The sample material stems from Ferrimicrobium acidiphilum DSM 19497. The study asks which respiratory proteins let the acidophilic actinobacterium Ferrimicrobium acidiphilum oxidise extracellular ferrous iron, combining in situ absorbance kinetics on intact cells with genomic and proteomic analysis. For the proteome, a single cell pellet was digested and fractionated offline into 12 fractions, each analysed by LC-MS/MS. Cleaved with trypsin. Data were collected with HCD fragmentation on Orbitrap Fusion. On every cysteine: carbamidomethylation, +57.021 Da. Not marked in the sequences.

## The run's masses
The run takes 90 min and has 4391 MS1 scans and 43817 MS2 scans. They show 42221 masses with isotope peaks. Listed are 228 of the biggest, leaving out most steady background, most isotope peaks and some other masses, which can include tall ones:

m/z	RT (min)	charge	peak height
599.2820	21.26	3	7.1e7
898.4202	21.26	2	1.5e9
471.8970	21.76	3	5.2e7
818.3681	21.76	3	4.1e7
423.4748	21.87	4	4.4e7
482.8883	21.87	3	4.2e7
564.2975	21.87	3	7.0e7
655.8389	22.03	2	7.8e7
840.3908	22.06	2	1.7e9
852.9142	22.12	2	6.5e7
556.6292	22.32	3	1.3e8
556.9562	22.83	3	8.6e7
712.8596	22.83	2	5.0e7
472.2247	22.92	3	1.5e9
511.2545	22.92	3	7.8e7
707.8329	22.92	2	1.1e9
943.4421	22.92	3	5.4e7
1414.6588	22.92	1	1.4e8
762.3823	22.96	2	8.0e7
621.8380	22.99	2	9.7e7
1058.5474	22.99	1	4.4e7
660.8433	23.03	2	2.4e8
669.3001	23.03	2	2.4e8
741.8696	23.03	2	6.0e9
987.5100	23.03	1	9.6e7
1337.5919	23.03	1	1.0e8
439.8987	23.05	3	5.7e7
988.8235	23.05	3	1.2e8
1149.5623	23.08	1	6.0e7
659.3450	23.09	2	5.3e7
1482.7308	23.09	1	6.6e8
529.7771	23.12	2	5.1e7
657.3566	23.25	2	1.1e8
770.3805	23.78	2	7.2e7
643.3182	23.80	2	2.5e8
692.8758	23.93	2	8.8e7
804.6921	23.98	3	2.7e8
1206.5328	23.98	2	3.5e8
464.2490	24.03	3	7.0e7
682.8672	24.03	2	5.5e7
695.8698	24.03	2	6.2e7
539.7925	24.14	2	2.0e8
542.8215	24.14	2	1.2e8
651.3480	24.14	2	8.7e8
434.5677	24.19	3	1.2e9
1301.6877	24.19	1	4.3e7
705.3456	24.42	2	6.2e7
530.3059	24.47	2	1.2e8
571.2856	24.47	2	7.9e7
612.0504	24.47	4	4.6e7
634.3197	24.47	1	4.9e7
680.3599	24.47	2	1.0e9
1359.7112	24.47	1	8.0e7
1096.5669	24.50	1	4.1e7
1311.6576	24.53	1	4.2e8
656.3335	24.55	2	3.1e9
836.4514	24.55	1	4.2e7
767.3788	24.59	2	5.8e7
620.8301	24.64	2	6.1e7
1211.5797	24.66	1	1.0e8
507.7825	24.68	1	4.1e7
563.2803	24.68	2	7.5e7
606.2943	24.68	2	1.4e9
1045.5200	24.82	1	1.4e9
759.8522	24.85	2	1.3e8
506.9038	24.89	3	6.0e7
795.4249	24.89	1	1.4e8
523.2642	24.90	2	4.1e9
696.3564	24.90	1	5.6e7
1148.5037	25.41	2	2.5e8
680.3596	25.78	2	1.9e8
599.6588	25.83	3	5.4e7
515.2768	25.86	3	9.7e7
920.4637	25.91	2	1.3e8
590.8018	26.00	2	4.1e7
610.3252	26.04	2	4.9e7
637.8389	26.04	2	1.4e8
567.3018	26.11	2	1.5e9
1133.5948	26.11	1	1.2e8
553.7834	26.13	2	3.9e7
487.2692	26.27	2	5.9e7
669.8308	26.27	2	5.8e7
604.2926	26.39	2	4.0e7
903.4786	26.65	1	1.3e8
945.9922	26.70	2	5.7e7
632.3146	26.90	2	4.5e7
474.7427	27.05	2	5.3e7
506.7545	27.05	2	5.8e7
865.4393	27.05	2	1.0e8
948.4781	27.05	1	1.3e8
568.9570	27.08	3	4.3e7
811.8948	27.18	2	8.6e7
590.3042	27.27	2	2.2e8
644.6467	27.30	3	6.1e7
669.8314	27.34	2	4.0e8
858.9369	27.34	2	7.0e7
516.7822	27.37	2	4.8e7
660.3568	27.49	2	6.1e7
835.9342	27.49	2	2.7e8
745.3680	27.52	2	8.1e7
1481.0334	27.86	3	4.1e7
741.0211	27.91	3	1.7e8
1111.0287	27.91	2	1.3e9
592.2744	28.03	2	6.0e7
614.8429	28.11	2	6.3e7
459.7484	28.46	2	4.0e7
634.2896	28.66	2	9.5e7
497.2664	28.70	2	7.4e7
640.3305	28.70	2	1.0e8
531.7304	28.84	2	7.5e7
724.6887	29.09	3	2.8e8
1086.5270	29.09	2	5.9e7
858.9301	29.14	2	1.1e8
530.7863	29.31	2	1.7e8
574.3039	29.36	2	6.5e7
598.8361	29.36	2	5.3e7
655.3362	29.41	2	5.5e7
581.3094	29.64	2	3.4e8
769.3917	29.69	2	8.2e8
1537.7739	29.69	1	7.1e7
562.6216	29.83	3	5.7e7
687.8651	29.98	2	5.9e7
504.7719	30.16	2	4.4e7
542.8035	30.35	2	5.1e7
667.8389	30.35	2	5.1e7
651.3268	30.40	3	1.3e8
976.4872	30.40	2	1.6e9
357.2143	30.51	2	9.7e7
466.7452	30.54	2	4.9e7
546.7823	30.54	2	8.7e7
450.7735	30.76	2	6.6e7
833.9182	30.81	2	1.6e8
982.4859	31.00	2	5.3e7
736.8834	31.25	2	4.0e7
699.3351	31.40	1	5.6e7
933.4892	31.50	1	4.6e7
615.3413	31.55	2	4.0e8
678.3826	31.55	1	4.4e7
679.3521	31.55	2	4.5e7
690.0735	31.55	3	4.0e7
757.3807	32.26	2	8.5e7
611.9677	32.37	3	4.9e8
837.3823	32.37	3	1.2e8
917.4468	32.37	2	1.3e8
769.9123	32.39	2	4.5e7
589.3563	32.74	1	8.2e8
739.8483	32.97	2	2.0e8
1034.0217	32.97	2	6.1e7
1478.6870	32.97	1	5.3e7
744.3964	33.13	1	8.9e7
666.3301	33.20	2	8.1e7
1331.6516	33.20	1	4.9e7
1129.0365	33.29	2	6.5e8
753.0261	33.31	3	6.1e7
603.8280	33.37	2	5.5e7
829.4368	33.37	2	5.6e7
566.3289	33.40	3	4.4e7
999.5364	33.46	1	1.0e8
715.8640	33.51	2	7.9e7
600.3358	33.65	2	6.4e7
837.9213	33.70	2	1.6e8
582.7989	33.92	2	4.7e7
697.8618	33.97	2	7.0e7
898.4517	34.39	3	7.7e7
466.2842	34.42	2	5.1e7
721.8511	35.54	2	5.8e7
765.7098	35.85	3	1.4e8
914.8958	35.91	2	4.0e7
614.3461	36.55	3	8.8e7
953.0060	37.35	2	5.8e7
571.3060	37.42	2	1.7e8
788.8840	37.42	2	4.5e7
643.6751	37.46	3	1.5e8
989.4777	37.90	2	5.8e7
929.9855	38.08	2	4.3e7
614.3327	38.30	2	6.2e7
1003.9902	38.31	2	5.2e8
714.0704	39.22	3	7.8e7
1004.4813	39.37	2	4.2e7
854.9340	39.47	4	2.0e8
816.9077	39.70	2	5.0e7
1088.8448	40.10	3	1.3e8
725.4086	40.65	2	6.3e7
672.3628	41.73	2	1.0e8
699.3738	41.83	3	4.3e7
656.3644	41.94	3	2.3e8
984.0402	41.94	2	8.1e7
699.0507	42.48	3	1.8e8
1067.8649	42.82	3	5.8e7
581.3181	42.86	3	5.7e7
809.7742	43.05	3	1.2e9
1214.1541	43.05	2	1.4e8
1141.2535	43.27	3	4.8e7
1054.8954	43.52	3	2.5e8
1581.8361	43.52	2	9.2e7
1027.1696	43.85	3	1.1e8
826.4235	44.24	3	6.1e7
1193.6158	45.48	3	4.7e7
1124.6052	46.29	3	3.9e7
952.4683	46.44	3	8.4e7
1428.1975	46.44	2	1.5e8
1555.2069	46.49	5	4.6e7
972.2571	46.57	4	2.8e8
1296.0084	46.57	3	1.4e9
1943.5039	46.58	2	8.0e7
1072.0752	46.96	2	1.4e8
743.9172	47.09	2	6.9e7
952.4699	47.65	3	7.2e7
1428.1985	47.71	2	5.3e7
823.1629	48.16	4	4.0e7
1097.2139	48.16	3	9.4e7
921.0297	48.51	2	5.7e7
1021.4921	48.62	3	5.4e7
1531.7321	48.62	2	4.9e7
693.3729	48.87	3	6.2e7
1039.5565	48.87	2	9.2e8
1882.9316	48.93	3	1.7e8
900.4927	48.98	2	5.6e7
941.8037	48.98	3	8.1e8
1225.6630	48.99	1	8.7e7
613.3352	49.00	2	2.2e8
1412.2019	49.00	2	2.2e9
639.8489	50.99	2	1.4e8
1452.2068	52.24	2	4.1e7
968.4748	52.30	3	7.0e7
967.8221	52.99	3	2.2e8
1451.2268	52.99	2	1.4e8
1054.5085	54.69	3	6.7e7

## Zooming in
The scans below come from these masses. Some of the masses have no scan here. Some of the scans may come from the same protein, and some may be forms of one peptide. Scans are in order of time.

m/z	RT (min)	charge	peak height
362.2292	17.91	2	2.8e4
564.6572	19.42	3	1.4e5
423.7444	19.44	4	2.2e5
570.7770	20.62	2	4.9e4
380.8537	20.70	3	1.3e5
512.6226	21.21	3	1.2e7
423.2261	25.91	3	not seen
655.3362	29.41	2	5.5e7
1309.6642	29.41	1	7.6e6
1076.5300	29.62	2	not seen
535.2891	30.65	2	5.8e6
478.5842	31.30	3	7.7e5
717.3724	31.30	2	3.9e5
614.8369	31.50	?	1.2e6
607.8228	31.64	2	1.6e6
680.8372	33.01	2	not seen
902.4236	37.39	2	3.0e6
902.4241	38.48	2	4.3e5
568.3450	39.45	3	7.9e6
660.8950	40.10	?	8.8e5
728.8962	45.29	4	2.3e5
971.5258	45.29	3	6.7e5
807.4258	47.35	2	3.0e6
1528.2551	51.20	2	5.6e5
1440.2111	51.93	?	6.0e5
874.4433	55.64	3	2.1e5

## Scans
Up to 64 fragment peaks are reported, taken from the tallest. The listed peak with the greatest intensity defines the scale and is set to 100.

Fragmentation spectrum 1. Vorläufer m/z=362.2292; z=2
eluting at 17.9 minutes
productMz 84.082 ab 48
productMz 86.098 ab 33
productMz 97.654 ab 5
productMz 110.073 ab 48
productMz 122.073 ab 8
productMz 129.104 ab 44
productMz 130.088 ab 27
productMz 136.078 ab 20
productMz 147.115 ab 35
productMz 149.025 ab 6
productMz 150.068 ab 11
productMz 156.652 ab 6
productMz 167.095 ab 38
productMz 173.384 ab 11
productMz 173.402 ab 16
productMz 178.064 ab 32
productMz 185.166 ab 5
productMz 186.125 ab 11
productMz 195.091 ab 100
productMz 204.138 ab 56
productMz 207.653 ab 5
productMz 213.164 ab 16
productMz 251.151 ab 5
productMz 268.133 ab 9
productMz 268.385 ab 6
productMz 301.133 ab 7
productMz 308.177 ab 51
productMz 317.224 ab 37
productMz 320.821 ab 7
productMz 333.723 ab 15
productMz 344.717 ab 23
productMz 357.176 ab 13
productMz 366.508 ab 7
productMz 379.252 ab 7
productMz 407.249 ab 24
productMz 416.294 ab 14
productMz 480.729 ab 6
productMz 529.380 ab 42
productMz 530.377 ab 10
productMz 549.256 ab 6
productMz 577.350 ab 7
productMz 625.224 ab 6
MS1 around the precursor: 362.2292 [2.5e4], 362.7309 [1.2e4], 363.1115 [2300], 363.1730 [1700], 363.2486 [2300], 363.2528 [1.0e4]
Candidate: GHLVIGK, probability 0.99
Peak identities: K-NH3 immonium (84.082), L/I immonium (86.098), H immonium (110.073), y1-H2O (129.104), y1-NH3 (130.088), y1 (147.115), a2 (167.095), int. LV-CO (185.166), y2-H2O (186.125), b2 (195.091), y2 (204.138), int. LV (213.164), b3 (308.177), y3 (317.224), y6²⁺ (333.723), a4 (379.252), b4 (407.249), y4 (416.294), y5 (529.380), b6 (577.350)

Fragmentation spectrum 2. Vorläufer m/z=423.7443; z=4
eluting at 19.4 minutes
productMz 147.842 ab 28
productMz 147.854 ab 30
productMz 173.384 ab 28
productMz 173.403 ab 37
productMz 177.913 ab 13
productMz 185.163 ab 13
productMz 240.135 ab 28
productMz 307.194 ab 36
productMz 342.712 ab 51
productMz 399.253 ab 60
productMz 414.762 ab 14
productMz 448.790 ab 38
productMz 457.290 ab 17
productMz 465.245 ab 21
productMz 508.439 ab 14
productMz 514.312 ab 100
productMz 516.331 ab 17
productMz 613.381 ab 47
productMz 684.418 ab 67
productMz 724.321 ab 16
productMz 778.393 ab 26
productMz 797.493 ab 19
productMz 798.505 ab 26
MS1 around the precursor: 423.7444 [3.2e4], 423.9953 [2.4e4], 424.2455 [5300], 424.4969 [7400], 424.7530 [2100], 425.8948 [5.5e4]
Candidate: EKPQQGQVLAVGPGKR, probability 0.90
Peak identities: b2-H2O (240.135), y6²⁺ (307.194), y7²⁺ (342.712), y8²⁺ (399.253), y9²⁺ (448.790), y4 (457.290), b4-H2O (465.245), y5 (514.312), y6 (613.381), y7 (684.418), b7-H2O (778.393)

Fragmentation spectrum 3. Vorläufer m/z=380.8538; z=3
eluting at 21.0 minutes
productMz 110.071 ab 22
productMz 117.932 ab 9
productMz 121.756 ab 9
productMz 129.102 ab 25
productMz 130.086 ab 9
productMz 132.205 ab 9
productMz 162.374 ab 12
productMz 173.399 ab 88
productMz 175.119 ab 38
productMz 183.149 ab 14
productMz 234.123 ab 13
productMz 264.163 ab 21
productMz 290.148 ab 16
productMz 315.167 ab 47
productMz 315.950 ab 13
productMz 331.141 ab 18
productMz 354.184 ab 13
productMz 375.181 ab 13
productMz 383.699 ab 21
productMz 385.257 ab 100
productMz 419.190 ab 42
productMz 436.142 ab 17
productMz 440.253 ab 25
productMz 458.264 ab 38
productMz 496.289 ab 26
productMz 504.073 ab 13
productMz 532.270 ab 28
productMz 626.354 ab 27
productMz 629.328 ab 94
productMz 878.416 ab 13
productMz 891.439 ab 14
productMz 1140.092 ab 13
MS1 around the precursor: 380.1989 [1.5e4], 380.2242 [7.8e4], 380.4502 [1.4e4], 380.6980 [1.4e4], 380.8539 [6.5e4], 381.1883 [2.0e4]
Candidate: M(+15.99)NLHPLEDR, probability 0.99
Peak identities: H immonium (110.071), y1 (175.119), y2 (290.148), y5²⁺ (315.167), prec-NH3³⁺ (375.181), y6²⁺ (383.699), y3 (419.190), y4 (532.270), y5 (629.328)

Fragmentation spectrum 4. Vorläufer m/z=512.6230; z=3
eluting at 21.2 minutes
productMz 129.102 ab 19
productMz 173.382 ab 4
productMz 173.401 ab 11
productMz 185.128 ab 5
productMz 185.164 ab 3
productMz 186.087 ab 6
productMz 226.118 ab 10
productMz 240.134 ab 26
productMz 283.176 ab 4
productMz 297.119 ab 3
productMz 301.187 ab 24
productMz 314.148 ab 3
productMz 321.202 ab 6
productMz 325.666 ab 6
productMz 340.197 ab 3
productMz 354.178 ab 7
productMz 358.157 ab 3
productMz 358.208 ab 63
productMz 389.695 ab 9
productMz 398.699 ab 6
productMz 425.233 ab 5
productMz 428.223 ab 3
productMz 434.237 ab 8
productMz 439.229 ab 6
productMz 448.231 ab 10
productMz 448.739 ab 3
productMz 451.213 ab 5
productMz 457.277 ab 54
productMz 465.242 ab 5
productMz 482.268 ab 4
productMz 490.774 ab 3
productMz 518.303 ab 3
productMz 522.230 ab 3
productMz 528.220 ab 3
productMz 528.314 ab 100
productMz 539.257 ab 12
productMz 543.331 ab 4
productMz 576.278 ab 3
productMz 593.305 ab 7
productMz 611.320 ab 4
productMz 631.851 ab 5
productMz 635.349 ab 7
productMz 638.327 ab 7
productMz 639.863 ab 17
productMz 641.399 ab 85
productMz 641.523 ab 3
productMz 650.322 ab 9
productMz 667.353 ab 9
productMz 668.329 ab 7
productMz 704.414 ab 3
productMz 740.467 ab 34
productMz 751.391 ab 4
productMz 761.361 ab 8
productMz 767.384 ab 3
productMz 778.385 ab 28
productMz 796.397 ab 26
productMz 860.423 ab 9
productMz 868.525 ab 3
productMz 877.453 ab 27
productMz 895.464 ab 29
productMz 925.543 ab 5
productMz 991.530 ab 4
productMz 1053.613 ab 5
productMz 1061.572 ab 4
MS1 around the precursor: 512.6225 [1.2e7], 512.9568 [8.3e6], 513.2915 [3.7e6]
Against scan 2, this peptide measures about 156.10 Da lighter. Shifted by that mass, divided by the ion's charge: that scan's y4 to 301.187 (y3 here), y5 to 358.208 (y4 here), y6 to 457.277 (y5 here), y7 to 528.314 (y6 here), y8²⁺ to 321.202 (y7²⁺ here).
Candidate: EKPQQGQVLAVGPGK, probability 0.99
Peak identities: y1-H2O (129.102), int. LA (185.128), int. QG (186.087), int. PQ (226.118), b2-H2O (240.134), y3-H2O (283.176), y3 (301.187), int. QQG (314.148), y7²⁺ (321.202), b6-H2O²⁺ (325.666), y4-H2O (340.197), int. PQQ (354.178), y4 (358.208), b7-H2O²⁺ (389.695), b7²⁺ (398.699), b8-H2O²⁺ (439.229), b8²⁺ (448.231), y5 (457.277), b4-H2O (465.242), y6 (528.314), int. PQQGQ (539.257), b5-H2O (593.305), b5 (611.320), int. PQQGQV (638.327), y13²⁺ (639.863), y7 (641.399), b6-H2O (650.322), b6 (668.329), y8 (740.467), b7-H2O (778.385), b7 (796.397), y9 (868.525), b8-H2O (877.453), b8 (895.464), y10 (925.543), b9-NH3 (991.530), y11 (1053.613), b10-H2O (1061.572)

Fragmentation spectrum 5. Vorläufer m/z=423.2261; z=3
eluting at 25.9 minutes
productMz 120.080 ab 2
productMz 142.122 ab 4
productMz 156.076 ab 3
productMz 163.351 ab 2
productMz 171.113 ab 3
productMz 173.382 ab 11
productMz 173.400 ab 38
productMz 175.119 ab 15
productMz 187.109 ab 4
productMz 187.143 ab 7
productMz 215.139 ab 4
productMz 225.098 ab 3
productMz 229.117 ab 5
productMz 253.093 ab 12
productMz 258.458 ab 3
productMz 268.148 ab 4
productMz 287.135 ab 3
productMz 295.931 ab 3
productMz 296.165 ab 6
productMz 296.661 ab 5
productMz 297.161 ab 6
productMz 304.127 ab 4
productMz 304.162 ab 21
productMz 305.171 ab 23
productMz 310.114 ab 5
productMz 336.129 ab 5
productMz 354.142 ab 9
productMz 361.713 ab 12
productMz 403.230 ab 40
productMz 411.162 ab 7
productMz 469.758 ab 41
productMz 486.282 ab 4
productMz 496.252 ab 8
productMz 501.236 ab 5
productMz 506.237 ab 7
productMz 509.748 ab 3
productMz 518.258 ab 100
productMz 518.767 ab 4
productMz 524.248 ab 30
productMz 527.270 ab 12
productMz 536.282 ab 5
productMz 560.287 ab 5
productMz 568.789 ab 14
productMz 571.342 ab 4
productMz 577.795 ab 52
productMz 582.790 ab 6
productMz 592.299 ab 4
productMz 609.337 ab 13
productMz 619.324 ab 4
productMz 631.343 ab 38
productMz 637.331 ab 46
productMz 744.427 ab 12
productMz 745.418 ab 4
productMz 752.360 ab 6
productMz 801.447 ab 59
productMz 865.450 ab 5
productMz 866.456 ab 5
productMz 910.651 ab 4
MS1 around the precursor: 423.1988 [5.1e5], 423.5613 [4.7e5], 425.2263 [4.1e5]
Candidate: LTDHGLIDVER, probability 0.99
Peak identities: int. GL (171.113), y1 (175.119), a2 (187.143), b2 (215.139), int. DH-CO (225.098), int. ID (229.117), int. DH (253.093), y2-NH3 (287.135), y2 (304.162), int. DHG (310.114), int. TDH-H2O (336.129), int. TDH (354.142), y3 (403.230), int. TDHG (411.162), y8²⁺ (469.758), a5 (496.252), y4-NH3 (501.236), b5-H2O (506.237), y4 (518.258), b5 (524.248), y9²⁺ (527.270), y10-H2O²⁺ (568.789), y10²⁺ (577.795), a6 (609.337), b6-H2O (619.324), y5 (631.343), b6 (637.331), y6 (744.427), y7 (801.447), b8 (865.450), b8 iso1 (866.456)

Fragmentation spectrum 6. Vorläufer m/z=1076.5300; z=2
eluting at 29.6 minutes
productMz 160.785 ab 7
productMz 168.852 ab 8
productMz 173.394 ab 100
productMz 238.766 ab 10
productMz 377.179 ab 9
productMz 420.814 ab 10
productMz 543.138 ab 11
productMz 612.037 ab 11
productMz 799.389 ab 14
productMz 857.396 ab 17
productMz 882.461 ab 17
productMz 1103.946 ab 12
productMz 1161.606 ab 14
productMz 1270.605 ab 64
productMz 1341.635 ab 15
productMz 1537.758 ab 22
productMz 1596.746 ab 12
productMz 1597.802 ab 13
Candidate: IDVIDPSAAPGTGTPEAGGPSSR, probability 0.60
Peak identities: y9 (857.396), b9 (882.461), y14 (1270.605), y15 (1341.635), y18 (1596.746)

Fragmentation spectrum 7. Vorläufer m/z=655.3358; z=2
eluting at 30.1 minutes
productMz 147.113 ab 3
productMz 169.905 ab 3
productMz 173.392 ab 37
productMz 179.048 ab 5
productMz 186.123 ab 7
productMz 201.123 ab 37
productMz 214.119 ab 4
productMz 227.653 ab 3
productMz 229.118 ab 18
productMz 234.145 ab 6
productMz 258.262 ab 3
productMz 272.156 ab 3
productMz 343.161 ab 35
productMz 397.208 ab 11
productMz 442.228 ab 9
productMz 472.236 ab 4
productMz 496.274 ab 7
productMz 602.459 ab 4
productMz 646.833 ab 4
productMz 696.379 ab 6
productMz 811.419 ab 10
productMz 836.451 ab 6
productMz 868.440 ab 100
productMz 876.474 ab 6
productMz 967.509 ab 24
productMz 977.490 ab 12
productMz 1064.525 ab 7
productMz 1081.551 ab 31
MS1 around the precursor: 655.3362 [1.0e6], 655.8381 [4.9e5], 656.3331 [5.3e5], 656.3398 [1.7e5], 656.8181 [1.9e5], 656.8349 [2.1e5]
Candidate: DINVGDTVVYSK, probability 0.99
Peak identities: y1 (147.113), int. NV-CO (186.123), a2 (201.123), int. NV (214.119), b2 (229.118), y2 (234.145), b3 (343.161), y3 (397.208), b4 (442.228), y4 (496.274), y7 (811.419), y8 (868.440), y9 (967.509), y10-NH3 (1064.525), y10 (1081.551)

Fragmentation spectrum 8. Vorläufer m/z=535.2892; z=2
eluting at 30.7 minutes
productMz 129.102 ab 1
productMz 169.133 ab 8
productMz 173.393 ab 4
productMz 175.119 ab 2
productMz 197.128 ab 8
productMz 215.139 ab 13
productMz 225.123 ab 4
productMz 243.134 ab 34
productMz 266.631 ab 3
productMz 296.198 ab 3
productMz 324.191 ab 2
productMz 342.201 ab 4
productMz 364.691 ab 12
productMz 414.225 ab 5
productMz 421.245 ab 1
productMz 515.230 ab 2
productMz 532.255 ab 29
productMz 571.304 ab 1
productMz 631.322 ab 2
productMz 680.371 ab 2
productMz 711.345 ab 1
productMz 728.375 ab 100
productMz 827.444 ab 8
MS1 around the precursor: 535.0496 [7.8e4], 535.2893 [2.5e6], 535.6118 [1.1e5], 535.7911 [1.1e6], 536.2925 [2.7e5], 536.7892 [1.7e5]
Candidate: no peptide assigned

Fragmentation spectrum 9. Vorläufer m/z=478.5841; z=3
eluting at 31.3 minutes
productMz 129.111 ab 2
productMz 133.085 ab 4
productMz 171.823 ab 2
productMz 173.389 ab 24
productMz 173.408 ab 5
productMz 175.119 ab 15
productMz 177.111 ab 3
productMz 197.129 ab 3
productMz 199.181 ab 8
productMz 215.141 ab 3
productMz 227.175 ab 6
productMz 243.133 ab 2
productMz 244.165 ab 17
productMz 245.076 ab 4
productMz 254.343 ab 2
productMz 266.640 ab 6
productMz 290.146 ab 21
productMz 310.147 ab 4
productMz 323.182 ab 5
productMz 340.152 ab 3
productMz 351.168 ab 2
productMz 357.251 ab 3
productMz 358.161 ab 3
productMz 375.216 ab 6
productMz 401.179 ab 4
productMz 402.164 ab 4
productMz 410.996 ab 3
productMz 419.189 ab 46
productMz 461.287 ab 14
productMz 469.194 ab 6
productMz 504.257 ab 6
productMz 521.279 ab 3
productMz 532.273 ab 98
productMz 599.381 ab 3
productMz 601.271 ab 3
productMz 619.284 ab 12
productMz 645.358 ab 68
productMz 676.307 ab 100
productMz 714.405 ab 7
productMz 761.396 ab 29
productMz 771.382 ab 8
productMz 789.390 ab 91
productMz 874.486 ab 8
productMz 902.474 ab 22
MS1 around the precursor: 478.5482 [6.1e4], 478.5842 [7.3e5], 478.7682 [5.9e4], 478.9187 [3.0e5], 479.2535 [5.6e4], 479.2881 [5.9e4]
Candidate: RAFEDGLLLEDR, probability 0.99
Peak identities: a1 (129.111), y1 (175.119), int. LL-CO (199.181), int. LE-CO (215.141), int. LL (227.175), int. LE (243.133), int. ED (245.076), y4²⁺ (266.640), y2 (290.146), b5²⁺ (310.147), y5²⁺ (323.182), int. LED-H2O (340.152), int. LED (358.161), b3 (375.216), y3-H2O (401.179), y3-NH3 (402.164), y3 (419.189), b4 (504.257), y4 (532.273), b5-H2O (601.271), b5 (619.284), y5 (645.358), b6 (676.307), a7 (761.396), b7-H2O (771.382), b7 (789.390), b8 (902.474)

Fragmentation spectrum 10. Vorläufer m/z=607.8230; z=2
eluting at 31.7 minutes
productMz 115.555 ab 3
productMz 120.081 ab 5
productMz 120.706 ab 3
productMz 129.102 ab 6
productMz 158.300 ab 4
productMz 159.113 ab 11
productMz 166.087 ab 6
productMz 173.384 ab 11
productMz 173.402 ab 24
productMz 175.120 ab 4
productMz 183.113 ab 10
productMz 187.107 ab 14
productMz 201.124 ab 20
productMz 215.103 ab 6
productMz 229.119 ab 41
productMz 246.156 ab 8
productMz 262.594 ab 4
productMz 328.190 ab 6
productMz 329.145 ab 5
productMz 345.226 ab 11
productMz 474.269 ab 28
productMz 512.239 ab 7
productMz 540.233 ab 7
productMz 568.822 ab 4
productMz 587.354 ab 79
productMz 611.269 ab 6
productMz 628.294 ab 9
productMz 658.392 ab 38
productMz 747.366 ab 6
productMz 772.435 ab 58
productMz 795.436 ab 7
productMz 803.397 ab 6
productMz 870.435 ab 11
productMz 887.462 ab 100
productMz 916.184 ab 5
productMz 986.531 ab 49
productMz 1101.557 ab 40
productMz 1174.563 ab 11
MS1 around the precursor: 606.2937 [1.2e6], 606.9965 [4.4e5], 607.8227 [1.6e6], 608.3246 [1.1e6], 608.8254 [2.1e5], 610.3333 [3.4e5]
Candidate: LN(+0.98)VDNALQ(+0.98)VAR, probability 0.99
Peak identities: y1 (175.120), int. N(+0.98)V-CO (187.107), a2 (201.124), int. N(+0.98)V (215.103), b2 (229.119), y2 (246.156), b3 (328.190), int. VDN (329.145), y3 (345.226), y4 (474.269), b5-NH3 (540.233), y5 (587.354), b6-NH3 (611.269), b6 (628.294), y6 (658.392), y7 (772.435), y8 (887.462), y9 (986.531), y10 (1101.557)

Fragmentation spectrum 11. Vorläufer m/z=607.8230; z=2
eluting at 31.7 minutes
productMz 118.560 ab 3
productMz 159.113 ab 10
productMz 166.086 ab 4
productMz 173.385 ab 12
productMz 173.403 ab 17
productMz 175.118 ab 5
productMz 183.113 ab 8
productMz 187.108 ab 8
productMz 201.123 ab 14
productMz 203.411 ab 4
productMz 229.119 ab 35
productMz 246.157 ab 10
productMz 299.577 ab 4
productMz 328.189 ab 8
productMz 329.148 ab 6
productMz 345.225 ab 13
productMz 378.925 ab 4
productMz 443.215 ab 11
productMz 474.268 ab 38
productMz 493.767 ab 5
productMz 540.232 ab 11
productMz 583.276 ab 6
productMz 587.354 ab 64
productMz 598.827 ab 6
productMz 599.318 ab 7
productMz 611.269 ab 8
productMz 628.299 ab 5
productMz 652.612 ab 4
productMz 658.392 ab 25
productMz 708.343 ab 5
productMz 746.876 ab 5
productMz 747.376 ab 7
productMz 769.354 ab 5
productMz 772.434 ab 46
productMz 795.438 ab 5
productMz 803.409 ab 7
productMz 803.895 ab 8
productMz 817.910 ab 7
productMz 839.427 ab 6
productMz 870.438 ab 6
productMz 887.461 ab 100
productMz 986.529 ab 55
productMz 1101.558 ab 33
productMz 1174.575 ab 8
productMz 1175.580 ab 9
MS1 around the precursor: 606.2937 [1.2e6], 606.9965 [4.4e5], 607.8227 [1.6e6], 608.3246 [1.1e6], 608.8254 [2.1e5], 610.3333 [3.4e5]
Same precursor as scan 10 and at about the same time. Shared peaks include that scan's y3, y4, y5, y6, y7, y8, y9 and y10.
Candidate: LN(+0.98)VDNALQ(+0.98)VAR, probability 0.99
Peak identities: y1 (175.118), a2 (201.123), b2 (229.119), y2 (246.157), b3 (328.189), int. VDN (329.148), y3 (345.225), b4 (443.215), y4 (474.268), y9²⁺ (493.767), b5-NH3 (540.232), y5 (587.354), b6-NH3 (611.269), b6 (628.299), y6 (658.392), y7 (772.434), y8 (887.461), y9 (986.529), y10 (1101.558)

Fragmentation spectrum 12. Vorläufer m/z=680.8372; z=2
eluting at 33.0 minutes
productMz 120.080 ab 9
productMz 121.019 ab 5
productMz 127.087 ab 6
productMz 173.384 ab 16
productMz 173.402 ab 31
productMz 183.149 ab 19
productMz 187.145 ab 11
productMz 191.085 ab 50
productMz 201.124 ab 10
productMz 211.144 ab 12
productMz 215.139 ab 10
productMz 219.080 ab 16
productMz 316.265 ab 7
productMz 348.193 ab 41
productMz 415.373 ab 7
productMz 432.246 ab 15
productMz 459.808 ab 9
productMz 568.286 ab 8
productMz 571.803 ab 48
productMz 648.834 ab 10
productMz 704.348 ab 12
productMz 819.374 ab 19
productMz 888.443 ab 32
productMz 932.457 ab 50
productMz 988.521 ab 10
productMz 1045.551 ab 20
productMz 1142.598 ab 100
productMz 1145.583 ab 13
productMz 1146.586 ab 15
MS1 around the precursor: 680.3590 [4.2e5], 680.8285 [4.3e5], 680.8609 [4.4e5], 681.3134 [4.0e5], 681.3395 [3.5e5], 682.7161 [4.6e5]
Candidate: M(+15.99)APILDEIAEDK, probability 0.90
Peak identities: int. PI-CO (183.149), a2 (191.085), int. PI (211.144), b2 (219.080), y10²⁺ (571.803), y6 (704.348), y7 (819.374), y8 (932.457), y9 (1045.551), y10 (1142.598)

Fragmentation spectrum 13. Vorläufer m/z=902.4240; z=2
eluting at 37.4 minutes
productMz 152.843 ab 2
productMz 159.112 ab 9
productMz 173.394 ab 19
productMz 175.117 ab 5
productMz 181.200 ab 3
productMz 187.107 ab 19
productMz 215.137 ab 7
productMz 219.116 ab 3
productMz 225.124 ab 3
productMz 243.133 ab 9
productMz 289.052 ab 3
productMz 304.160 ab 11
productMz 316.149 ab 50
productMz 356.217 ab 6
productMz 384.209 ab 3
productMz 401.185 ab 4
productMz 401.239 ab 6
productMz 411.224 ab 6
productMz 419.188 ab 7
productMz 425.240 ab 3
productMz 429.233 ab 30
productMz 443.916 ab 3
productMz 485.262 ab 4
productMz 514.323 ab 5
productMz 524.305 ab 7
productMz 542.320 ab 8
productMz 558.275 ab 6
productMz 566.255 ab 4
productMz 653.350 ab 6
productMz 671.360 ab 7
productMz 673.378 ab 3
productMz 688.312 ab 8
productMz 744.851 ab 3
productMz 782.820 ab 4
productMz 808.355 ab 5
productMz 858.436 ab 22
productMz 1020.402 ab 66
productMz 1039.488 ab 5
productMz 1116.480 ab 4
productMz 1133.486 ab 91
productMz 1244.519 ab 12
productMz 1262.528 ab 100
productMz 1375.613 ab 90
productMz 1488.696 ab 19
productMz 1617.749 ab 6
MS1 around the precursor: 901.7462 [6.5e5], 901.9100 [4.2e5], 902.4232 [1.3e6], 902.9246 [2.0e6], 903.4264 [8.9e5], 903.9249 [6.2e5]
Candidate: SVEILELN(-17.03)DQNFDER, probability 0.70
Peak identities: a2 (159.112), y1 (175.117), b2 (187.107), int. EI-CO (215.137), int. EI-H2O (225.124), int. EI (243.133), y2 (304.160), b3 (316.149), int. EIL (356.217), a4 (401.239), b4-H2O (411.224), y3 (419.188), b4 (429.233), int. EILE (485.262), a5 (514.323), b5-H2O (524.305), b5 (542.320), y4 (566.255), b6-H2O (653.350), b6 (671.360), y11²⁺ (688.312), y12²⁺ (744.851), y6 (808.355), y8 (1020.402), y9 (1133.486), y10-H2O (1244.519), y10 (1262.528), y11 (1375.613), y12 (1488.696), y13 (1617.749)

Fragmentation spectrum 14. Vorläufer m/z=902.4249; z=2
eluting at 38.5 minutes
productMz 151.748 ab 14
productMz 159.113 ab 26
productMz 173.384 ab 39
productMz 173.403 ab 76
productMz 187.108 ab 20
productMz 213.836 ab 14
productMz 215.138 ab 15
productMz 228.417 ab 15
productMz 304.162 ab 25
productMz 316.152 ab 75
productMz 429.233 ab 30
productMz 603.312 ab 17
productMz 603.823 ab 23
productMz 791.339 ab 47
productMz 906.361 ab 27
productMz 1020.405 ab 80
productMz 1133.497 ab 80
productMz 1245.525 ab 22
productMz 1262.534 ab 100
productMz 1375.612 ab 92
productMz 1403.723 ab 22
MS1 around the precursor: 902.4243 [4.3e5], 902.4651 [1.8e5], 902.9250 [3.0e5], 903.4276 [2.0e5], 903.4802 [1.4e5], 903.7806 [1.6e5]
Candidate: SVEILELNDQN(-17.03)FDER, probability 0.60; alternatively SVEILELNDQ(-17.03)NFDER, probability 0.15
These differ only in where the modification sits.
Peak identities for the first candidate: a2 (159.113), b2 (187.108), y2 (304.162), b3 (316.152), b4 (429.233), y6 (791.339), y7 (906.361), y8 (1020.405), y9 (1133.497), y10 (1262.534), y11 (1375.612)

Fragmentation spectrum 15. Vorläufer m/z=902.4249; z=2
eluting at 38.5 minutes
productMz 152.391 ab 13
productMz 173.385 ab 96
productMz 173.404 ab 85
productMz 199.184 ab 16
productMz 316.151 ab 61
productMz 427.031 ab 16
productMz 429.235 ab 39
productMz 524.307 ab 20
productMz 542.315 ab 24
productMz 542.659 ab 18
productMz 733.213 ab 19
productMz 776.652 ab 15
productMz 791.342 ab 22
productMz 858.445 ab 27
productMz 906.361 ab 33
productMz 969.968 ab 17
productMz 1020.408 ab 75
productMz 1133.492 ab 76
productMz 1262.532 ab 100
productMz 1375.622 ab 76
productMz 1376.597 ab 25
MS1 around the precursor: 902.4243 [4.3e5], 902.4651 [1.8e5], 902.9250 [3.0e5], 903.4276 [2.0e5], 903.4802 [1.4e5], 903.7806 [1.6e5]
Candidate: SVEILELNDQN(-17.03)FDER, probability 0.55; alternatively SVEILELNDQ(-17.03)NFDER, probability 0.15
These differ only in where the modification sits.
Peak identities for the first candidate: b3 (316.151), b4 (429.235), b5-H2O (524.307), b5 (542.315), y6 (791.342), y7 (906.361), y8 (1020.408), y9 (1133.492), y10 (1262.532), y11 (1375.622)

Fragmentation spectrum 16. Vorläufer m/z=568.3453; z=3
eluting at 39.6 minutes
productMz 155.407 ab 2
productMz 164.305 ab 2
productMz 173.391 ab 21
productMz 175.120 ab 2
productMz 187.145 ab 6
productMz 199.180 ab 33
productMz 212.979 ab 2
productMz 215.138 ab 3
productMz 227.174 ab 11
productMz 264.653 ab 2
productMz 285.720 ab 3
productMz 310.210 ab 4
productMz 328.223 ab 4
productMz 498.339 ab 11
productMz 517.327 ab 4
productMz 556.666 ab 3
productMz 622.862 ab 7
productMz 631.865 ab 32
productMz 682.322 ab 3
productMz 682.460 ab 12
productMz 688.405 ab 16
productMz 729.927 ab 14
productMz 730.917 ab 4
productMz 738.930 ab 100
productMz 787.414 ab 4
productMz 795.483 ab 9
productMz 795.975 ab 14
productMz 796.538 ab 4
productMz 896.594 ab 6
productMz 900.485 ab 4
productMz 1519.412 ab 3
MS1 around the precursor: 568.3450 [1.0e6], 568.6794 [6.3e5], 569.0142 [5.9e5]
Candidate: IITIGGDHTIALPLLR, probability 0.99
Peak identities: y1 (175.120), int. IT-CO (187.145), a2 (199.180), int. IT (215.138), b2 (227.174), b3-H2O (310.210), b3 (328.223), y4 (498.339), y9²⁺ (517.327), y12-H2O²⁺ (622.862), y12²⁺ (631.865), y6 (682.460), y13²⁺ (688.405), y14-H2O²⁺ (729.927), y14²⁺ (738.930), y8 (896.594)

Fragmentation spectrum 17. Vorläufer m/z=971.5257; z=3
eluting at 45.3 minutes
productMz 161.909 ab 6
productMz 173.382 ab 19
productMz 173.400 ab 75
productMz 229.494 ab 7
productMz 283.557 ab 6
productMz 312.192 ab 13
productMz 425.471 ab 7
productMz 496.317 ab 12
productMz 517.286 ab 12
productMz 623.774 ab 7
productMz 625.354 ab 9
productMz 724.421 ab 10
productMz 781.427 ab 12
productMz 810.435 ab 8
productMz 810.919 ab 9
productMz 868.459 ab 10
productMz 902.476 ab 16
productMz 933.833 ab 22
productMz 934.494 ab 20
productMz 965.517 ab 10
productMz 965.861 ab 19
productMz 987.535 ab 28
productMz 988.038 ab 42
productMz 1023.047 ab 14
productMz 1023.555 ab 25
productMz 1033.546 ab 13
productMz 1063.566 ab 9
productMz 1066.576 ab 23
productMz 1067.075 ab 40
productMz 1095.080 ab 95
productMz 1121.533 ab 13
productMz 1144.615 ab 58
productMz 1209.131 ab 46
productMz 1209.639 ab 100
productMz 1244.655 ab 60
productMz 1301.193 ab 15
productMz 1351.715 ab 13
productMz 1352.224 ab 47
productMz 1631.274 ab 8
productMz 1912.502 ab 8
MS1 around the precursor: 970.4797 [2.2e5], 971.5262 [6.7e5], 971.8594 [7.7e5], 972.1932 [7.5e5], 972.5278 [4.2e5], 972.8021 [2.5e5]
Candidate: LPTLAEVGSAGIAIVGAPFDAGVSYRPGAR, probability 0.90
Peak identities: b3 (312.192), b5 (496.317), y10²⁺ (517.286), b6 (625.354), b7 (724.421), y18²⁺ (902.476), y29³⁺ (933.833), prec-H2O³⁺ (965.517), prec-NH3³⁺ (965.861), y20²⁺ (987.535), y20²⁺ iso1 (988.038), y21²⁺ (1023.047), y21²⁺ iso1 (1023.555), y10 (1033.546), y22²⁺ (1066.576), y22²⁺ iso1 (1067.075), y23²⁺ (1095.080), y24²⁺ (1144.615), y25²⁺ (1209.131), y25²⁺ iso1 (1209.639), y26²⁺ (1244.655), y27²⁺ (1301.193), y28²⁺ (1351.715)

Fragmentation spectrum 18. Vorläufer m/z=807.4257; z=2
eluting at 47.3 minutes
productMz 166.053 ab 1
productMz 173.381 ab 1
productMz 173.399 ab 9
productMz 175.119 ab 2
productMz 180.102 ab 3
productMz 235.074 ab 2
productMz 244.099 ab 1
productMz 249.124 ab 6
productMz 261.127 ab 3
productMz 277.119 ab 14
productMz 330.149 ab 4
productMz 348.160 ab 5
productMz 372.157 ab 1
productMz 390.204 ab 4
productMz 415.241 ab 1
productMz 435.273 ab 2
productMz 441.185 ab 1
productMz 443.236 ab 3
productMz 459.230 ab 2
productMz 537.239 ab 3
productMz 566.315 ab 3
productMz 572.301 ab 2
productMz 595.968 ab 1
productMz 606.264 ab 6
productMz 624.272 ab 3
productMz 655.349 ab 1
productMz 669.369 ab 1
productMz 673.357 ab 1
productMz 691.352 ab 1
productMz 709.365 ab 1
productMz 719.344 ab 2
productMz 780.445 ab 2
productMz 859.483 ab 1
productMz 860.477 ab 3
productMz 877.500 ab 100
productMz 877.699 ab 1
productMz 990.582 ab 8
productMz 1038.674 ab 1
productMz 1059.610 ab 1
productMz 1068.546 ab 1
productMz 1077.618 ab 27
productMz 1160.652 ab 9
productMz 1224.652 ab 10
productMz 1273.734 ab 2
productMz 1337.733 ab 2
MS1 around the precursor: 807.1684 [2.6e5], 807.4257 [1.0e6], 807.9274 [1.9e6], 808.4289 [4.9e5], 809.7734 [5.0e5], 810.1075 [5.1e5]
Candidate: FEIM(+15.99)SIPTLMLFR, probability 0.99
Peak identities: y1 (175.119), int. M(+15.99)S (235.074), a2 (249.124), int. IM(+15.99) (261.127), b2 (277.119), int. IM(+15.99)S-H2O (330.149), int. IM(+15.99)S (348.160), b3 (390.204), y3 (435.273), int. PTLM (443.236), b4 (537.239), y4 (566.315), b5-H2O (606.264), b5 (624.272), y11²⁺ (669.369), b6-CH4SO (673.357), b6-H2O (719.344), y6 (780.445), y7-H2O (859.483), y7-NH3 (860.477), y7 (877.500), y8 (990.582), y9-H2O (1059.610), y9 (1077.618), y10-CH4SO (1160.652), y10 (1224.652), y11-CH4SO (1273.734), y11 (1337.733)

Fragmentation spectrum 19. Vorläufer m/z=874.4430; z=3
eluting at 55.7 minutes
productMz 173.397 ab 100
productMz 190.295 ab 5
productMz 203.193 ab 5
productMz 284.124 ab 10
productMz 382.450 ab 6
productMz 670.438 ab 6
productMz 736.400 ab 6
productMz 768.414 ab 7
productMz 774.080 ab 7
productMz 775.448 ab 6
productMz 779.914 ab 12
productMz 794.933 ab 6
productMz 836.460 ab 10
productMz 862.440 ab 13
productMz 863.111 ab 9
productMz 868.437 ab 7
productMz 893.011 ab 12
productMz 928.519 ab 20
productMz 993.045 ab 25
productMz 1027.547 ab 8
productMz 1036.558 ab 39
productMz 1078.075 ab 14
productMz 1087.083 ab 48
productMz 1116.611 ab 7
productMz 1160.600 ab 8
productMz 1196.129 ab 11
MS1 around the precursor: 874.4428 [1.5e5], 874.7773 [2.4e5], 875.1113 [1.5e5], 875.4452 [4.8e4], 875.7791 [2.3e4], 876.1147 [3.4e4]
Candidate: ETAM(+15.99)TSEALLSFAHEIVETLVASR, probability 0.90
Peak identities: b3-H2O (284.124), y13²⁺ (736.400), y14²⁺ (779.914), y15²⁺ (836.460), prec-H2O³⁺ (868.437), y16²⁺ (893.011), y17²⁺ (928.519), y18²⁺ (993.045), y19-H2O²⁺ (1027.547), y19²⁺ (1036.558), y20-H2O²⁺ (1078.075), y20²⁺ (1087.083), y21²⁺ (1160.600), y22²⁺ (1196.129)

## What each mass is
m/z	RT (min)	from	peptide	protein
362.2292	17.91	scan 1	GHLVIGK	trxA2
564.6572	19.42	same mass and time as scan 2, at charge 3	EKPQQGQVLAVGPGKR	groS1
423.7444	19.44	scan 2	EKPQQGQVLAVGPGKR	groS1
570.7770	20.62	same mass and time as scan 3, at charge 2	M(+15.99)NLHPLEDR	groS1
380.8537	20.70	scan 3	M(+15.99)NLHPLEDR	groS1
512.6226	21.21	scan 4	EKPQQGQVLAVGPGK	groS1
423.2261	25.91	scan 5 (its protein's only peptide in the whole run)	LTDHGLIDVER	adeC (rests on one peptide)
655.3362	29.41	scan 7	DINVGDTVVYSK	groS1
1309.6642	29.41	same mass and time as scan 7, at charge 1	DINVGDTVVYSK	groS1
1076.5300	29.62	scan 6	IDVIDPSAAPGTGTPEAGGPSSR (uncertain)	gbh, if the peptide is right
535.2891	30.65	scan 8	no label	-
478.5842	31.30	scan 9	RAFEDGLLLEDR	gbh
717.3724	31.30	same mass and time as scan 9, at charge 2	RAFEDGLLLEDR	gbh
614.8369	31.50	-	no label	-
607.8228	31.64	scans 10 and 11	LN(+0.98)VDNALQ(+0.98)VAR	trxA2
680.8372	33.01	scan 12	M(+15.99)APILDEIAEDK	trxA2
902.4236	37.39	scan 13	SVEILELN(-17.03)DQNFDER (uncertain)	trxA2, if the peptide is right
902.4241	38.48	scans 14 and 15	SVEILELNDQN(-17.03)FDER (uncertain)	trxA2, if the peptide is right
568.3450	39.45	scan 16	IITIGGDHTIALPLLR	gbh
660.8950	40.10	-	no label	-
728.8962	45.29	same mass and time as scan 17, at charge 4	LPTLAEVGSAGIAIVGAPFDAGVSYRPGAR	gbh
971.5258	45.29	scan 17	LPTLAEVGSAGIAIVGAPFDAGVSYRPGAR	gbh
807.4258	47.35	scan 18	FEIM(+15.99)SIPTLMLFR	trxA2
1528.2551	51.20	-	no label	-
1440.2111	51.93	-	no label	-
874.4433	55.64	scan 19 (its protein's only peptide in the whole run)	ETAM(+15.99)TSEALLSFAHEIVETLVASR	Uncharacterized protein (A0A0D8FWR4) (rests on one peptide)

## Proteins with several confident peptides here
- Scans 1, 10, 11, 12 and 18: 4 peptides of Thioredoxin (trxA2, A0A0D8FT52). These scans cover residues 39-50, 52-69 and 71-83 of its 110 residues. Scans 13, 14 and 15 may belong here too.
- Scans 2, 3, 4 and 7: 4 peptides of Co-chaperonin GroES (groS1, A0A0D8FX15). These scans cover residues 1-9, 33-48 and 59-70 of its 97 residues.
- Scans 9, 16 and 17: 3 peptides of Guanidinobutyrase (gbh, A0A0D8FTS3). These scans cover residues 24-53, 117-132 and 169-180 of its 314 residues. Scan 6 may belong here too.